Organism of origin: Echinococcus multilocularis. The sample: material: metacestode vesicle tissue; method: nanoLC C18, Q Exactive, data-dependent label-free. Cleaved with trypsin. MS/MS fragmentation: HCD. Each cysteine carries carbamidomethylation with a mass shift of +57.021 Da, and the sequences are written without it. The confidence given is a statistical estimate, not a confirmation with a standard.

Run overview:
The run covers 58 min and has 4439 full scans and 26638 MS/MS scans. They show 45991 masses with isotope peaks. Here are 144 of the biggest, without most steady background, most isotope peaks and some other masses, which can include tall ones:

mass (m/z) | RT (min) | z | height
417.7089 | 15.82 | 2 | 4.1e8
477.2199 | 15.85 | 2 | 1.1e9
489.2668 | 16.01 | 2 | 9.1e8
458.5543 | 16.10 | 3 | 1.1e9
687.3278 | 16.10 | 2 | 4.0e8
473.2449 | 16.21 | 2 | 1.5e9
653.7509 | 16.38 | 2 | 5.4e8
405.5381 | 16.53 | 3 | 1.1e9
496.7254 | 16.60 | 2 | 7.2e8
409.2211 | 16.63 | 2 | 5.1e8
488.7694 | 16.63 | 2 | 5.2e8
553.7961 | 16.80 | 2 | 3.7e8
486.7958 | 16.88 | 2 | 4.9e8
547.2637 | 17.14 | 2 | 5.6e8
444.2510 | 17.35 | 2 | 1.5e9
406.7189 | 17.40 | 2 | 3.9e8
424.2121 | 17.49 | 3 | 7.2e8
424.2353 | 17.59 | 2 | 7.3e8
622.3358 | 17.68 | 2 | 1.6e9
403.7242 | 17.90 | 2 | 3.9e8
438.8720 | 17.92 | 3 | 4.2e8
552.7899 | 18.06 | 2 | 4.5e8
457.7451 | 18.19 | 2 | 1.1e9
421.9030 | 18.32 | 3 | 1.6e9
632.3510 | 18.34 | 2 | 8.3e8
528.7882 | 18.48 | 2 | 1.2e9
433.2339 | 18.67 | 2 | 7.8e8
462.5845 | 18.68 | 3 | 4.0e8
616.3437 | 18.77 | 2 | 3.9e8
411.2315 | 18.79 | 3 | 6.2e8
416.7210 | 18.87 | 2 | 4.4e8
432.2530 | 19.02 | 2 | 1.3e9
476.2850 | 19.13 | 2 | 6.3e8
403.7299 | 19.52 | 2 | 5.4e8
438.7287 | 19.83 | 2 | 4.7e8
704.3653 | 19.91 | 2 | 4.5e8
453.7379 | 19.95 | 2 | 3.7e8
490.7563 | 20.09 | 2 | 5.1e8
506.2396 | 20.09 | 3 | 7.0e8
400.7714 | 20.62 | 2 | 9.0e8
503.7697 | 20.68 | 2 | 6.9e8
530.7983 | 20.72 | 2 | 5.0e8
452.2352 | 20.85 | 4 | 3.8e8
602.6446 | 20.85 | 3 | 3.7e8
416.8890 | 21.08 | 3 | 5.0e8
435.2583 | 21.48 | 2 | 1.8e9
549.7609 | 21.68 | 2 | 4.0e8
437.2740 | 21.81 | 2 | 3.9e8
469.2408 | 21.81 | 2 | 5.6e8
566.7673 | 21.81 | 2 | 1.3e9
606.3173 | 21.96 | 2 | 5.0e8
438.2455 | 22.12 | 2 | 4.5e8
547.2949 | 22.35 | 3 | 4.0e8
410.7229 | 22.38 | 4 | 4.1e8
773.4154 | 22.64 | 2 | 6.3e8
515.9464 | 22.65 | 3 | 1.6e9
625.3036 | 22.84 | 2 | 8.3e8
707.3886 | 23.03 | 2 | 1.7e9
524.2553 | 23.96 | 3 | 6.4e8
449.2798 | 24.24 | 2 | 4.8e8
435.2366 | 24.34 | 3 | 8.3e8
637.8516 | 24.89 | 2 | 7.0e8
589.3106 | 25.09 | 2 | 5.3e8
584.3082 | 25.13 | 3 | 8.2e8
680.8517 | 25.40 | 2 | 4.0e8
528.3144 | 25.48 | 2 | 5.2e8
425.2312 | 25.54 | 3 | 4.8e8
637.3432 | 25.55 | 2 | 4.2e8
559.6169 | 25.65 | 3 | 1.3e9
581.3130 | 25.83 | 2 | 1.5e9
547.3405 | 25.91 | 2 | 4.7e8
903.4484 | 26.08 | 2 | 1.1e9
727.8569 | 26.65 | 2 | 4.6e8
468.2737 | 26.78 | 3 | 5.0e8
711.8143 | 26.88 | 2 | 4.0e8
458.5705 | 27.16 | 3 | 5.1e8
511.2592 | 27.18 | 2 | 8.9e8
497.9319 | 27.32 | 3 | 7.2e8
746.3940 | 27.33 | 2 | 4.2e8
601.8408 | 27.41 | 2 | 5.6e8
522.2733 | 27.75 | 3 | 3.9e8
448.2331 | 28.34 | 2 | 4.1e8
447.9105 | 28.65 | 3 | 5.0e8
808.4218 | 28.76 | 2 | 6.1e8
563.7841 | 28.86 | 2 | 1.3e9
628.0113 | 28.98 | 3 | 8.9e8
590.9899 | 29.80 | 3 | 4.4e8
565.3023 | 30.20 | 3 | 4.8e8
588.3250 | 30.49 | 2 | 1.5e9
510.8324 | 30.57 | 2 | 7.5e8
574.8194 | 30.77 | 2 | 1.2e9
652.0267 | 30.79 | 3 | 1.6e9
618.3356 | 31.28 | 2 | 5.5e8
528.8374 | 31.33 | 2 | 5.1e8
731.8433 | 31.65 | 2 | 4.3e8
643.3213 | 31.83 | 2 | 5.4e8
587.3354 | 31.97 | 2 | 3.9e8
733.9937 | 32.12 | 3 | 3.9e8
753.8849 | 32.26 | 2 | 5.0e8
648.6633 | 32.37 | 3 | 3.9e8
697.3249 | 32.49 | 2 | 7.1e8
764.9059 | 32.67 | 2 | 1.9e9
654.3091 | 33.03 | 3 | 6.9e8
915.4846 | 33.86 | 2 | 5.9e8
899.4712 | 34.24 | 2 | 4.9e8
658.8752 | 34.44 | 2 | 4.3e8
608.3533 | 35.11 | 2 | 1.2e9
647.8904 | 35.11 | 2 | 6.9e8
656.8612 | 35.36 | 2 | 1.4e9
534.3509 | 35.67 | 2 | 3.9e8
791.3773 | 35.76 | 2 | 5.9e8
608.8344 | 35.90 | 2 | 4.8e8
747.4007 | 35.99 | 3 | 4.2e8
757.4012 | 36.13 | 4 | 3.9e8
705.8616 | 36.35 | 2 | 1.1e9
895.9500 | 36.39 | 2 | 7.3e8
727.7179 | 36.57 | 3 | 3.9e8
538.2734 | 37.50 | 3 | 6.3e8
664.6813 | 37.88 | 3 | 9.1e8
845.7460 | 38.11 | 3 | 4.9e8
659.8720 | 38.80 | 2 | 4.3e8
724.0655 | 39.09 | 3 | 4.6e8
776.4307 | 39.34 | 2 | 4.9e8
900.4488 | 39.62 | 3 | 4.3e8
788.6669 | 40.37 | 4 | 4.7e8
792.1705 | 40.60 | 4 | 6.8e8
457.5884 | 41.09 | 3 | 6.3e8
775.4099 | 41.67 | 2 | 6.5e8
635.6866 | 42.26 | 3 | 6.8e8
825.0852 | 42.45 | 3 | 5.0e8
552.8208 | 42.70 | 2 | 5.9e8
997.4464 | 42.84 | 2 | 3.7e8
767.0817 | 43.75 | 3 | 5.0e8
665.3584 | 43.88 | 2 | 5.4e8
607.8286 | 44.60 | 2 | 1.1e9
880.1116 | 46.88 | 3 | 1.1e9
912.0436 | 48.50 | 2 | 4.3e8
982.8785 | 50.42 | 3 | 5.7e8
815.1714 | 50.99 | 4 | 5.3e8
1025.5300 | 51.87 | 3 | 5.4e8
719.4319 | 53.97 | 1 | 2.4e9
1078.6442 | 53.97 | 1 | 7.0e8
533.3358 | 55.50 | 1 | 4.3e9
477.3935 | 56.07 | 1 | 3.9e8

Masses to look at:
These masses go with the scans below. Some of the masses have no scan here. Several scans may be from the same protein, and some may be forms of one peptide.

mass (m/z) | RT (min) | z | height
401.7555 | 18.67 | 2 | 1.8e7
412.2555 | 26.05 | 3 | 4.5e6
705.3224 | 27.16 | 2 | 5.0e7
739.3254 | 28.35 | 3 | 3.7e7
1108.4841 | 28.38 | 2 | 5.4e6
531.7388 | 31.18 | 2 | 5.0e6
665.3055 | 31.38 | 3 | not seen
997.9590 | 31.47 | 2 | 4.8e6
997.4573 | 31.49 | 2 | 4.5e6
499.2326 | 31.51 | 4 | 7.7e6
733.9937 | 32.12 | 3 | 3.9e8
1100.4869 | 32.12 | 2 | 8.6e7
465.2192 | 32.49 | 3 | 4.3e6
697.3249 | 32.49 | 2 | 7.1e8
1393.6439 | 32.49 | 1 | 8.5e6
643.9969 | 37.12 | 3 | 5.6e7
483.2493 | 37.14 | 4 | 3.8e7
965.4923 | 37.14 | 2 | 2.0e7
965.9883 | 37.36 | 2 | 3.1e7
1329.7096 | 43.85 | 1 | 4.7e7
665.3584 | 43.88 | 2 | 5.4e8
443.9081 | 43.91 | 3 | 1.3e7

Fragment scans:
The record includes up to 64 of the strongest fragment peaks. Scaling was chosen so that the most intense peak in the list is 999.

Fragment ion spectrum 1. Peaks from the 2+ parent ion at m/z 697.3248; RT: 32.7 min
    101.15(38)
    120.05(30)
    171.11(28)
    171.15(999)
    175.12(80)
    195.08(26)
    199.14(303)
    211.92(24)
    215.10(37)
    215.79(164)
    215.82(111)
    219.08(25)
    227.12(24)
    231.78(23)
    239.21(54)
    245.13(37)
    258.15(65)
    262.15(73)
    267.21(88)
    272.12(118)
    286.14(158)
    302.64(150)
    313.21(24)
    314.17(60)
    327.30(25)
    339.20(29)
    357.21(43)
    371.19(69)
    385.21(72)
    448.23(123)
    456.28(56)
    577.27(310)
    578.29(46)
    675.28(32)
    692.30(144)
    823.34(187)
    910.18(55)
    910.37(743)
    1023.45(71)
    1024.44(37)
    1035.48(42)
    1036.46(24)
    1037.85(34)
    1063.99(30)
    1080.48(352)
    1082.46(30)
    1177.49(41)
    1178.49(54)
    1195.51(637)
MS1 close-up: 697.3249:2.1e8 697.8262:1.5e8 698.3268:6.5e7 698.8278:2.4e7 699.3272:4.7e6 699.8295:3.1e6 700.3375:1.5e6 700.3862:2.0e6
Best candidate: VVDGLSMDEWSR 0.99
Labelled peaks:
171.11  internal GL
171.15  a2
175.12  y1
199.14  b2
215.10  internal VD
219.08  internal SM
245.13  y2-17
258.15  internal GLS
262.15  y2
272.12  internal VDG
286.14  internal DGL
314.17  b3
371.19  b4
385.21  internal VDGL
448.23  y3
577.27  y4
675.28  y5-17
692.30  y5
823.34  y6
910.37  y7
1023.45  y8
1080.48  y9
1177.49  y10-18
1178.49  y10-17
1195.51  y10

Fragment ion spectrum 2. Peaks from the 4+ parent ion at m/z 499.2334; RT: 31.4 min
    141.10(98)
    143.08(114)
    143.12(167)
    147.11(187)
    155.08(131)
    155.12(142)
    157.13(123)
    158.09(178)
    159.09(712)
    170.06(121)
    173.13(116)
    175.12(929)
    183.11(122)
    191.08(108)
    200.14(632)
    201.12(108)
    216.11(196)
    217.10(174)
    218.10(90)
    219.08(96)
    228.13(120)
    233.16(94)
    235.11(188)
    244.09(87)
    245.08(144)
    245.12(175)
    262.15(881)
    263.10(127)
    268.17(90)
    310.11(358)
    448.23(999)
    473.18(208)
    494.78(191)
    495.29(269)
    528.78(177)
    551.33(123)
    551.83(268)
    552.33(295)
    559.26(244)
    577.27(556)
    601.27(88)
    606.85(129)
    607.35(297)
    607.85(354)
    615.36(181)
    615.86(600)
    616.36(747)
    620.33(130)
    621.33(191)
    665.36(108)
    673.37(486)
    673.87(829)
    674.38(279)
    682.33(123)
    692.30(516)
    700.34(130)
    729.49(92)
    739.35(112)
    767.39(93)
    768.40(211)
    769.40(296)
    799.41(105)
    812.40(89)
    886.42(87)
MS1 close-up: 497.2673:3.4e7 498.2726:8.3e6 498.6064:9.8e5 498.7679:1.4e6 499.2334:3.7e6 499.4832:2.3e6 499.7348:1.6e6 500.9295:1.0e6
Against scan 1, the neutral mass is about 600.27 Da heavier. Recurring here: that scan's y1, y2, y3, y4 and y5. Shifted by that mass: scan 1's b2 to 799.41 (b7 here).
Best candidate: DGHYKVVDGLSMDEWSR 0.99
Labelled peaks:
158.09  y1-17
159.09  imm(W)
175.12  y1
216.11  y3-17^2
245.12  y2-17
262.15  y2
310.11  b3
448.23  y3
473.18  b4
559.26  y4-18
577.27  y4
601.27  b5
682.33  b6-18
692.30  y5
700.34  b6
799.41  b7

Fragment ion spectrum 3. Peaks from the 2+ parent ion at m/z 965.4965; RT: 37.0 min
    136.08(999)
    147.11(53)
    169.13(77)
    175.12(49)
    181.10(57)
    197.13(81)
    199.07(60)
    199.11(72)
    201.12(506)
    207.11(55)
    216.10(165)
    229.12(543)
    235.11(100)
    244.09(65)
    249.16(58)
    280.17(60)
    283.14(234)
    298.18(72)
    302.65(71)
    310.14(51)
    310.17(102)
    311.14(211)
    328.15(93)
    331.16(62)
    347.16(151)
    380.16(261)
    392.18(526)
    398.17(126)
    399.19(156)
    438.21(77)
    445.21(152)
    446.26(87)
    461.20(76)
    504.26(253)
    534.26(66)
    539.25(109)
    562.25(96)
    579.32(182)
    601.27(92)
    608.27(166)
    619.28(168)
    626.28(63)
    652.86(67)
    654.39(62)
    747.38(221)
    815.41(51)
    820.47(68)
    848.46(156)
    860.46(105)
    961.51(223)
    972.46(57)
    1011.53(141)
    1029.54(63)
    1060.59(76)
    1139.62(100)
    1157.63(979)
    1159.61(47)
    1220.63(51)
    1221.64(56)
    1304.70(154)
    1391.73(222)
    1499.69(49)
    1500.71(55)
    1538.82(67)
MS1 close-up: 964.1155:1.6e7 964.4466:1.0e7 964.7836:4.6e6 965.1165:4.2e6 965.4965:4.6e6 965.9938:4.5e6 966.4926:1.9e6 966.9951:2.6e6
Best candidate: DIYFSFPVTIKDGHYK 0.99
Labelled peaks:
136.08  imm(Y)
147.11  y1
169.13  internal PV-28
197.13  internal PV
201.12  a2
207.11  internal FS-28
229.12  b2
235.11  internal FS
280.17  internal PVT-18
283.14  internal YF-28
298.18  internal PVT
310.17  y2
311.14  internal YF
380.16  internal YFS-18
392.18  b3
398.17  internal YFS
438.21  internal KDGH
504.26  y4
539.25  b4
579.32  y10^2
601.27  y5-18
608.27  b5-18
619.28  y5
626.28  b5
652.86  y11^2
654.39  internal PVTIKD
747.38  y6
860.46  y7
961.51  y8
1060.59  y9
1139.62  y10-18
1157.63  y10
1304.70  y11
1391.73  y12

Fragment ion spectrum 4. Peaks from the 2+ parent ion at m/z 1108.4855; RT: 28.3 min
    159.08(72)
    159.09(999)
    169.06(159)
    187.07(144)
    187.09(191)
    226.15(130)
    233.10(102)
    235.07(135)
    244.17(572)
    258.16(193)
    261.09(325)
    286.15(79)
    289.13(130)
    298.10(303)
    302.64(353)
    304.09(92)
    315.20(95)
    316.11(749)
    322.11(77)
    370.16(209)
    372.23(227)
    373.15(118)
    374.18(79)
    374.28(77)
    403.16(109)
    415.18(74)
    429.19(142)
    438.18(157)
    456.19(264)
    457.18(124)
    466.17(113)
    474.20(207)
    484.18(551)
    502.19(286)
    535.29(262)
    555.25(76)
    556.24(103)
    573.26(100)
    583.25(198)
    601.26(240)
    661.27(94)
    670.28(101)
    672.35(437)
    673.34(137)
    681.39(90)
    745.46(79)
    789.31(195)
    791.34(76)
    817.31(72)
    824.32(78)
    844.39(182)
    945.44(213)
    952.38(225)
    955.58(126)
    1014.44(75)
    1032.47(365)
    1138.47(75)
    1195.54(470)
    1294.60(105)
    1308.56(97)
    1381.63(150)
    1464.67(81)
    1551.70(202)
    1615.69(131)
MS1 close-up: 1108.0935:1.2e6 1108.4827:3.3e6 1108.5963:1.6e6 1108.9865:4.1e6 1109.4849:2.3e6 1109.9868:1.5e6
Best candidate: EGEWVSM[Oxidation]SVYSTGDHYGAPK 0.99
Labelled peaks:
159.08  a2
159.09  imm(W)
169.06  b2-18
187.07  b2
226.15  y2-18
235.07  internal SM[Oxidation]
244.17  y2
258.16  internal WV-28
286.15  internal WV
298.10  b3-18
304.09  internal SM[Oxidation]S-18
315.20  y3
316.11  b3
322.11  internal SM[Oxidation]S
372.23  y4
373.15  internal GEW
429.19  internal HYGA
474.20  a4
484.18  b4-18
502.19  b4
535.29  y5
573.26  a5
583.25  b5-18
601.26  b5
670.28  b6-18
672.35  y6
817.31  b7-18
844.39  y8
945.44  y9
1032.47  y10
1195.54  y11
1294.60  y12
1381.63  y13
1464.67  y14-64
1551.70  y15-64
1615.69  y15

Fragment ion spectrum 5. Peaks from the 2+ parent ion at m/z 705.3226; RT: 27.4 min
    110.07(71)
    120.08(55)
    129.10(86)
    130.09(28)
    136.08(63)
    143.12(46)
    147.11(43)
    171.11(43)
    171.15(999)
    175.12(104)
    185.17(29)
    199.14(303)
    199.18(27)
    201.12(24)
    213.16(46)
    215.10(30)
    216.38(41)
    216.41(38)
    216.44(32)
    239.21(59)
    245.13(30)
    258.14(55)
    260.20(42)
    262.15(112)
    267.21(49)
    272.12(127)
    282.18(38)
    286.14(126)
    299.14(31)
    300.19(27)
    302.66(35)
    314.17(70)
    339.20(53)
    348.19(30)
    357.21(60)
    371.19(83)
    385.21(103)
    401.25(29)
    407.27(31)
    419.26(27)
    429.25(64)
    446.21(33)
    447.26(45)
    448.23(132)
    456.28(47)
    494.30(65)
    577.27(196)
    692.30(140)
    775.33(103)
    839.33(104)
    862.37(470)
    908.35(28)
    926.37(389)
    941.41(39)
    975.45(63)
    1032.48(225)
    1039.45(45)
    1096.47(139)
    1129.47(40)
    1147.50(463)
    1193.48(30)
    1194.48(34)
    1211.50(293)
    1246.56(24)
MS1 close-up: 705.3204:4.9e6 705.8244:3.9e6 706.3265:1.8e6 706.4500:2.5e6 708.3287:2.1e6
Compared with scan 1, the neutral mass is about 16.00 Da heavier. Recurring here: that scan's b2, b3, b4, y1, y2, y3, y4 and y5. Moved by the same mass: that scan's y6 to 839.33, y7 to 926.37, y8 to 1039.45, y9 to 1096.47, y10 to 1211.50.
Best candidate: VVDGLSM[Oxidation]DEWSR 0.99
Labelled peaks:
143.12  internal GL-28
171.11  internal GL
171.15  a2
175.12  y1
199.14  b2
201.12  internal LS
215.10  internal VD
245.13  y2-17
258.14  internal GLS
262.15  y2
272.12  internal VDG
286.14  internal DGL
314.17  b3
371.19  b4
385.21  internal VDGL
448.23  y3
577.27  y4
692.30  y5
775.33  y6-64
839.33  y6
862.37  y7-64
908.35  y7-18
926.37  y7
975.45  y8-64
1032.48  y9-64
1039.45  y8
1096.47  y9
1147.50  y10-64
1194.48  y10-17
1211.50  y10
1246.56  y11-64

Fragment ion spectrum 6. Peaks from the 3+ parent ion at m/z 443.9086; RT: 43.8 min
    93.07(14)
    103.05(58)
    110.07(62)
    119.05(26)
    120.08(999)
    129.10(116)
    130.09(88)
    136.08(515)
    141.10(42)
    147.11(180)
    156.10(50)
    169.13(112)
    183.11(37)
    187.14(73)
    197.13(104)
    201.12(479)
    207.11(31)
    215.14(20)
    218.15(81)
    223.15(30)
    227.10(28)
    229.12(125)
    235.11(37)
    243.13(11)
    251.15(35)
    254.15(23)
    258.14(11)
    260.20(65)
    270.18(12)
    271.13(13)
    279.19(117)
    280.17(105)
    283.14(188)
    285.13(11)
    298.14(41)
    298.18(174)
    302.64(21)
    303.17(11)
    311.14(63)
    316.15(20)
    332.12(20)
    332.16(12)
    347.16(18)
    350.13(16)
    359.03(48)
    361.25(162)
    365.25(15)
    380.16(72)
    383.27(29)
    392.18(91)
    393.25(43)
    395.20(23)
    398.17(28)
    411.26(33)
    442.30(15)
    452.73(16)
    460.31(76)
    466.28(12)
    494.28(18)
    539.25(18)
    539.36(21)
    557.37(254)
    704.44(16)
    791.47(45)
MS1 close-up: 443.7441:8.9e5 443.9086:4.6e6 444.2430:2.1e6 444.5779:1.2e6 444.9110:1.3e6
Compared with scan 3, the neutral mass is about 600.27 Da lighter. Shared peaks include that scan's b2, b3, b4 and y1. Moved by the same mass, divided by the ion's charge: that scan's y9 to 460.31 (y4 here), y10 to 557.37 (y5 here), y10^2 to 279.19 (y5^2 here), y11 to 704.44 (y6 here), y12 to 791.47 (y7 here).
Best candidate: DIYFSFPVTIK 0.99
Labelled peaks:
120.08  imm(F)
129.10  y1-18
130.09  y1-17
136.08  imm(Y)
147.11  y1
169.13  internal PV-28
187.14  internal TI-28
197.13  internal PV
201.12  a2
207.11  internal FS-28
215.14  internal TI
229.12  b2
235.11  internal FS
260.20  y2
270.18  y5-18^2
279.19  y5^2
280.17  internal PVT-18
283.14  internal YF-28
298.18  internal PVT
311.14  internal YF
332.16  internal SFP
361.25  y3
380.16  internal YFS-18
392.18  b3
398.17  internal YFS
411.26  internal PVTI
442.30  y4-18
460.31  y4
539.25  b4
539.36  y5-18
557.37  y5
704.44  y6
791.47  y7

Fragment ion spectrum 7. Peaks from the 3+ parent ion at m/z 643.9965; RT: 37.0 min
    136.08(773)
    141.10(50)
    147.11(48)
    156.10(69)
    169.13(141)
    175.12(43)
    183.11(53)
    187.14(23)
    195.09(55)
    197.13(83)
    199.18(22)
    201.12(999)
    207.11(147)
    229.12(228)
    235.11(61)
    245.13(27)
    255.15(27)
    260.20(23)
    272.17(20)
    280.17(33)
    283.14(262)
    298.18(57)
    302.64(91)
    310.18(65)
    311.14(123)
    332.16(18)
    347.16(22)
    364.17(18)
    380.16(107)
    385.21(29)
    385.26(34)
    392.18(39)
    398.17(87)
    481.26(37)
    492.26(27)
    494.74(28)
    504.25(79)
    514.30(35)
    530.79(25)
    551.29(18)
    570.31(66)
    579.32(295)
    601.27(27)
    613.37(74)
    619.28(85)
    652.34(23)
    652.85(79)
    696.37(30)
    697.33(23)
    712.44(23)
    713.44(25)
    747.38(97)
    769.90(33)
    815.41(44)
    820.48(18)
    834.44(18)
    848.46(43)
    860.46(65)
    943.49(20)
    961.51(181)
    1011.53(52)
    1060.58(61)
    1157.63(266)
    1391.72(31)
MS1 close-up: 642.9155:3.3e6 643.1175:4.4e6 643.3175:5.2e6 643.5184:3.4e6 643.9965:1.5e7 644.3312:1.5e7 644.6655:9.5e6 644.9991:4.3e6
The same neutral mass as scan 3, at another charge and at about the same time. The peaks in common include scan 3's y6, y7, y8, y9, y10, y10^2, y11^2 and y12.
Best candidate: DIYFSFPVTIKDGHYK 0.99
Labelled peaks:
136.08  imm(Y)
147.11  y1
169.13  internal PV-28
195.09  internal GH
197.13  internal PV
201.12  a2
207.11  internal FS-28
229.12  b2
235.11  internal FS
245.13  internal FP
280.17  internal PVT-18
283.14  internal YF-28
298.18  internal PVT
310.18  y2
311.14  internal YF
332.16  internal SFP
380.16  internal YFS-18
392.18  b3
398.17  internal YFS
481.26  y8^2
504.25  y4
530.79  y9^2
570.31  y10-18^2
579.32  y10^2
601.27  y5-18
619.28  y5
652.85  y11^2
696.37  y12^2
747.38  y6
769.90  y13^2
860.46  y7
943.49  y8-18
961.51  y8
1060.58  y9
1157.63  y10
1391.72  y12

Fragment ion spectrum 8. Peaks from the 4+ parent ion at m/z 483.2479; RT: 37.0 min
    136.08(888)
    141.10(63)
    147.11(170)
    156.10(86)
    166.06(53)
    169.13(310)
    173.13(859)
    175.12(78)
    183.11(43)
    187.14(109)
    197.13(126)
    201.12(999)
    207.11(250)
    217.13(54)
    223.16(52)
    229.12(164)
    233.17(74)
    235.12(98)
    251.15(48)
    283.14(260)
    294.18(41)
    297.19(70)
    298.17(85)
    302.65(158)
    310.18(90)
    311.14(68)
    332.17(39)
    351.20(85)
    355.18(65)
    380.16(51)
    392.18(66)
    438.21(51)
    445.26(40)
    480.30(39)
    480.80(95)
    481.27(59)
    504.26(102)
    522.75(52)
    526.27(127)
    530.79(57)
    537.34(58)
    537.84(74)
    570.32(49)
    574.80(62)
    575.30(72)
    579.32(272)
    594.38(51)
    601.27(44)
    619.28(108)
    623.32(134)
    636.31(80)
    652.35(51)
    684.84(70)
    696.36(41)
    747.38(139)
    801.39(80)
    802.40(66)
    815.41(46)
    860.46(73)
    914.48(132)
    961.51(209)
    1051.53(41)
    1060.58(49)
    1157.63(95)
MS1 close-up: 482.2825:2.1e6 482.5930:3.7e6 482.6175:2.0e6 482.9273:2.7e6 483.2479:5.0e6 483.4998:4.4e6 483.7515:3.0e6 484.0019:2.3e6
The same neutral mass as scan 7, at another charge and at about the same time. Recurring here: scan 7's y7, y8, y8^2, y9, y9^2, y10, y10^2 and y12^2.
Best candidate: DIYFSFPVTIKDGHYK 0.99
Labelled peaks:
136.08  imm(Y)
147.11  y1
169.13  internal PV-28
197.13  internal PV
201.12  a2
229.12  b2
283.14  internal YF-28
310.18  y2
311.14  internal YF
392.18  b3
438.21  internal KDGH
481.27  y8^2
504.26  y4
530.79  y9^2
570.32  y10-18^2
579.32  y10^2
601.27  y5-18
619.28  y5
696.36  y12^2
747.38  y6
802.40  b14-17^2
860.46  y7
961.51  y8
1060.58  y9
1157.63  y10

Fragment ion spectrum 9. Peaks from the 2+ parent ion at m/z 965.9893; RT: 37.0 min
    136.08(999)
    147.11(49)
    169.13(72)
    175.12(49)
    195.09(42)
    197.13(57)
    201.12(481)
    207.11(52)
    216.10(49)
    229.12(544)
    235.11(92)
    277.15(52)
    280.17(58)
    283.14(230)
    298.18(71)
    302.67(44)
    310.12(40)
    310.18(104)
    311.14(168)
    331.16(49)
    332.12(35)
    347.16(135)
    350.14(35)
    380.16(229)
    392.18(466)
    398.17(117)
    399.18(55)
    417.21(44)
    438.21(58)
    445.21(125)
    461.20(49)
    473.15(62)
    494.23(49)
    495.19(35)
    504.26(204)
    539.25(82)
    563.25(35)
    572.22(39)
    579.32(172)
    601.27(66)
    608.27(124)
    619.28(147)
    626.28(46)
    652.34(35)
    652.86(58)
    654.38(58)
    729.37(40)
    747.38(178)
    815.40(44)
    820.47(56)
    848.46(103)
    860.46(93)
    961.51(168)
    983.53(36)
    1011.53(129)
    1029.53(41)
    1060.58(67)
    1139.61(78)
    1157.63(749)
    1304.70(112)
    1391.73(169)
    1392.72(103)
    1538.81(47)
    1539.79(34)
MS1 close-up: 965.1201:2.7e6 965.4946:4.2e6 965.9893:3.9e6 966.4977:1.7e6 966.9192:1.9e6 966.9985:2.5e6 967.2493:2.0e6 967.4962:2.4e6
Best candidate: DIYFSFPVTIKDGHYK via the M+1 peak 0.99
Labelled peaks:
136.08  imm(Y)
147.11  y1
169.13  internal PV-28
195.09  internal GH
197.13  internal PV
201.12  a2
207.11  internal FS-28
229.12  b2
235.11  internal FS
277.15  internal IY
280.17  internal PVT-18
283.14  internal YF-28
298.18  internal PVT
310.12  internal DGH
310.18  y2
311.14  internal YF
380.16  internal YFS-18
392.18  b3
398.17  internal YFS
438.21  internal KDGH
504.26  y4
539.25  b4
579.32  y10^2
601.27  y5-18
608.27  b5-18
619.28  y5
626.28  b5
652.86  y11^2
654.38  internal PVTIKD
729.37  y6-18
747.38  y6
860.46  y7
961.51  y8
1060.58  y9
1139.61  y10-18
1157.63  y10
1304.70  y11
1391.73  y12
1538.81  y13

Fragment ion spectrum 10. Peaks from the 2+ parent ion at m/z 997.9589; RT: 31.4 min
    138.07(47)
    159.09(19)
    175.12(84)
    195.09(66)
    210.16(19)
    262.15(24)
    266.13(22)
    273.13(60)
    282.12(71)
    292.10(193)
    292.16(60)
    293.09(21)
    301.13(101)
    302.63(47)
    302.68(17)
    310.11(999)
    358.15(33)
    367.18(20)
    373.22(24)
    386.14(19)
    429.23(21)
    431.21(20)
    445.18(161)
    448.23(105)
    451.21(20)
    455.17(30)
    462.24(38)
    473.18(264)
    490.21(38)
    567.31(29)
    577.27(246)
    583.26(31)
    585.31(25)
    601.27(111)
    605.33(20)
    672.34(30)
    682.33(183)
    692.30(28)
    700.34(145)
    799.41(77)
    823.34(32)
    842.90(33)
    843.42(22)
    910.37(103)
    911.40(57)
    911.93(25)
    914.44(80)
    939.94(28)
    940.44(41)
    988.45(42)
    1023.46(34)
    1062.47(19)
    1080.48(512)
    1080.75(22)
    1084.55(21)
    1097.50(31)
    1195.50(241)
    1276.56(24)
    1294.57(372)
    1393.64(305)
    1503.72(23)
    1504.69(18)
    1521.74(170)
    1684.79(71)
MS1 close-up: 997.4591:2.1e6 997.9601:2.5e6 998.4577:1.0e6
Best candidate: DGHYKVVDGLSMDEWSR via the M+1 peak 0.99
Labelled peaks:
159.09  imm(W)
175.12  y1
195.09  internal GH
262.15  y2
273.13  internal HY-28
282.12  a3
292.10  b3-18
292.16  internal YK
301.13  internal HY
310.11  b3
358.15  internal GHY
429.23  internal HYK
431.21  y3-17
445.18  a4
448.23  y3
455.17  b4-18
473.18  b4
577.27  y4
583.26  b5-18
601.27  b5
672.34  a6
682.33  b6-18
692.30  y5
700.34  b6
799.41  b7
823.34  y6
842.90  y14^2
910.37  y7
914.44  b8
939.94  y16^2
940.44  y16^2 isotope
988.45  p-18^2
1023.46  y8
1062.47  y9-18
1080.48  y9
1195.50  y10
1276.56  y11-18
1294.57  y11
1393.64  y12
1503.72  y13-18
1521.74  y13
1684.79  y14

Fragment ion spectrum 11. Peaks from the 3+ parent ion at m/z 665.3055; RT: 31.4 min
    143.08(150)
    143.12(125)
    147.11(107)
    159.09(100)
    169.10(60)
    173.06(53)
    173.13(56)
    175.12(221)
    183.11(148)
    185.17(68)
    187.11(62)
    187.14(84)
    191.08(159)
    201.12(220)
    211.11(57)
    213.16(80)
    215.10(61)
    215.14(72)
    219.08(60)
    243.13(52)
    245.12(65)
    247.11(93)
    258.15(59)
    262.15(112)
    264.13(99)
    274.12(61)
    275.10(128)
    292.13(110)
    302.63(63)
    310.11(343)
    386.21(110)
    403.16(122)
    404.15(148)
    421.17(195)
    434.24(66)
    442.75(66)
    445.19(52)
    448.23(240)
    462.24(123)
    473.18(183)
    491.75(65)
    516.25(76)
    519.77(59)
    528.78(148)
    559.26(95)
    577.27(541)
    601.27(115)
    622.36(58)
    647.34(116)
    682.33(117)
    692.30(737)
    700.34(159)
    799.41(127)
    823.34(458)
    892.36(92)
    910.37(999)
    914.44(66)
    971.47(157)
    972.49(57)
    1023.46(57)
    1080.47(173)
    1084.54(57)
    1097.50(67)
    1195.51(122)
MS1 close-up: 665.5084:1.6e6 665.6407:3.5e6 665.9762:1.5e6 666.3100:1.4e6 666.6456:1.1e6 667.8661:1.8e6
Same neutral mass as scan 2, at another charge and at about the same time. The peaks in common include scan 2's b5, b6, b7, y1, y2, y3, y4 and y5.
Best candidate: DGHYKVVDGLSMDEWSR 0.99
Labelled peaks:
159.09  imm(W)
173.06  b2
173.13  internal LS-28
175.12  y1
183.11  internal LS-18
187.11  internal VD-28
191.08  internal SM-28
201.12  internal LS
215.10  internal VD
219.08  internal SM
245.12  y2-17
258.15  internal GLS
262.15  y2
310.11  b3
403.16  internal EWS
445.19  a4
448.23  y3
473.18  b4
559.26  y4-18
577.27  y4
601.27  b5
682.33  b6-18
692.30  y5
700.34  b6
799.41  b7
823.34  y6
892.36  y7-18
910.37  y7
914.44  b8
971.47  b9
1023.46  y8
1080.47  y9
1084.54  b10
1195.51  y10

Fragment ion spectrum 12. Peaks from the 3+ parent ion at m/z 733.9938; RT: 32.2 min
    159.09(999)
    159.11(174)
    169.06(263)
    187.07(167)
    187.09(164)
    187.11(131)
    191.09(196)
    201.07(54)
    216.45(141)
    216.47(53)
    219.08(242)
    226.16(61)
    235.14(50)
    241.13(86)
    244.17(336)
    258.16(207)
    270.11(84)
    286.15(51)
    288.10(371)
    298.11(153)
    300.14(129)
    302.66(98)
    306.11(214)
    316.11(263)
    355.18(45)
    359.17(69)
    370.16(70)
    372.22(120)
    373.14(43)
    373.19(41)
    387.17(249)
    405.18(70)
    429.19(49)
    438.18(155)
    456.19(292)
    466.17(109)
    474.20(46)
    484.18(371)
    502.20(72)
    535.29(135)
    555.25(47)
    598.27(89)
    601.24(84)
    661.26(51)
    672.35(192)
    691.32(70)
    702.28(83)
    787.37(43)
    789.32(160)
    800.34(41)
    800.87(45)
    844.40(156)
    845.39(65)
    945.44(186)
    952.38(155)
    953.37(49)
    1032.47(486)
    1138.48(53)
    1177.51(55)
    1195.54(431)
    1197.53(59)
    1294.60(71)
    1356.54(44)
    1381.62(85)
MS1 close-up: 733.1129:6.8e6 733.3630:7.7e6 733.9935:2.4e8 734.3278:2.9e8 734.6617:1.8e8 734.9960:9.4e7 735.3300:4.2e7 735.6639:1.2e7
Relative to scan 4, this peptide measures about 16.00 Da lighter. Shared peaks include that scan's y5, y6, y8, y9, y10, y11, y12 and y13.
Best candidate: EGEWVSMSVYSTGDHYGAPK 0.99
Labelled peaks:
159.09  imm(W)
159.11  internal VS-28
169.06  b2-18
187.07  b2
187.11  internal VS
191.09  internal SM-28
201.07  internal SM-18
219.08  internal SM
226.16  y2-18
244.17  y2
258.16  internal WV-28
286.15  internal WV
288.10  internal SMS-18
298.11  b3-18
306.11  internal SMS
316.11  b3
372.22  y4
405.18  internal VSMS
429.19  internal HYGA
474.20  a4
484.18  b4-18
502.20  b4
535.29  y5
598.27  y11^2
672.35  y6
691.32  y13^2
787.37  y7
800.34  y15^2
844.40  y8
945.44  y9
1032.47  y10
1177.51  y11-18
1195.54  y11
1294.60  y12
1381.62  y13

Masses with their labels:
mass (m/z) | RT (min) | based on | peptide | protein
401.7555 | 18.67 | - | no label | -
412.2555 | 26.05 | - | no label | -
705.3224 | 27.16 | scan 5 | VVDGLSM[Oxidation]DEWSR | Malate dehydrogenase, cytoplasmic (A0A068Y451)
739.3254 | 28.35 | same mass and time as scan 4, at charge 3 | EGEWVSM[Oxidation]SVYSTGDHYGAPK | Malate dehydrogenase, cytoplasmic (A0A068Y451)
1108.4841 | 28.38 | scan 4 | EGEWVSM[Oxidation]SVYSTGDHYGAPK | Malate dehydrogenase, cytoplasmic (A0A068Y451)
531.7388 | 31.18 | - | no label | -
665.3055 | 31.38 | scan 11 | DGHYKVVDGLSMDEWSR | Malate dehydrogenase, cytoplasmic (A0A068Y451)
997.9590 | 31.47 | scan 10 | DGHYKVVDGLSMDEWSR via the M+1 peak | Malate dehydrogenase, cytoplasmic (A0A068Y451)
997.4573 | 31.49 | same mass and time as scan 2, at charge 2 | DGHYKVVDGLSMDEWSR | Malate dehydrogenase, cytoplasmic (A0A068Y451)
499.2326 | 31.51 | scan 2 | DGHYKVVDGLSMDEWSR | Malate dehydrogenase, cytoplasmic (A0A068Y451)
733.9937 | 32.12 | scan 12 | EGEWVSMSVYSTGDHYGAPK | Malate dehydrogenase, cytoplasmic (A0A068Y451)
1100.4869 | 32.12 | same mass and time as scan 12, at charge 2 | EGEWVSMSVYSTGDHYGAPK | Malate dehydrogenase, cytoplasmic (A0A068Y451)
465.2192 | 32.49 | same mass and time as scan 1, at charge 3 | VVDGLSMDEWSR | Malate dehydrogenase, cytoplasmic (A0A068Y451)
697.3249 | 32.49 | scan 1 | VVDGLSMDEWSR | Malate dehydrogenase, cytoplasmic (A0A068Y451)
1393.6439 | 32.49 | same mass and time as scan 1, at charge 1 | VVDGLSMDEWSR | Malate dehydrogenase, cytoplasmic (A0A068Y451)
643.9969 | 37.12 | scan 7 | DIYFSFPVTIKDGHYK | Malate dehydrogenase, cytoplasmic (A0A068Y451)
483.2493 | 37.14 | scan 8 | DIYFSFPVTIKDGHYK | Malate dehydrogenase, cytoplasmic (A0A068Y451)
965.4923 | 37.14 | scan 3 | DIYFSFPVTIKDGHYK | Malate dehydrogenase, cytoplasmic (A0A068Y451)
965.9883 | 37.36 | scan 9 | DIYFSFPVTIKDGHYK via the M+1 peak | Malate dehydrogenase, cytoplasmic (A0A068Y451)
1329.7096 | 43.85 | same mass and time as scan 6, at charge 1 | DIYFSFPVTIK | Malate dehydrogenase, cytoplasmic (A0A068Y451)
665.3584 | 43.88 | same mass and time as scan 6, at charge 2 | DIYFSFPVTIK | Malate dehydrogenase, cytoplasmic (A0A068Y451)
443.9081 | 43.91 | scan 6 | DIYFSFPVTIK | Malate dehydrogenase, cytoplasmic (A0A068Y451)

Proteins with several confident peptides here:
- Scans 1, 2, 3, 4, 5, 6, 7, 8, 9, 10, 11 and 12: 5 peptides of Malate dehydrogenase, cytoplasmic (EmuJ_000417100, A0A068Y451). These scans cover residues 263-310 of its 332 residues.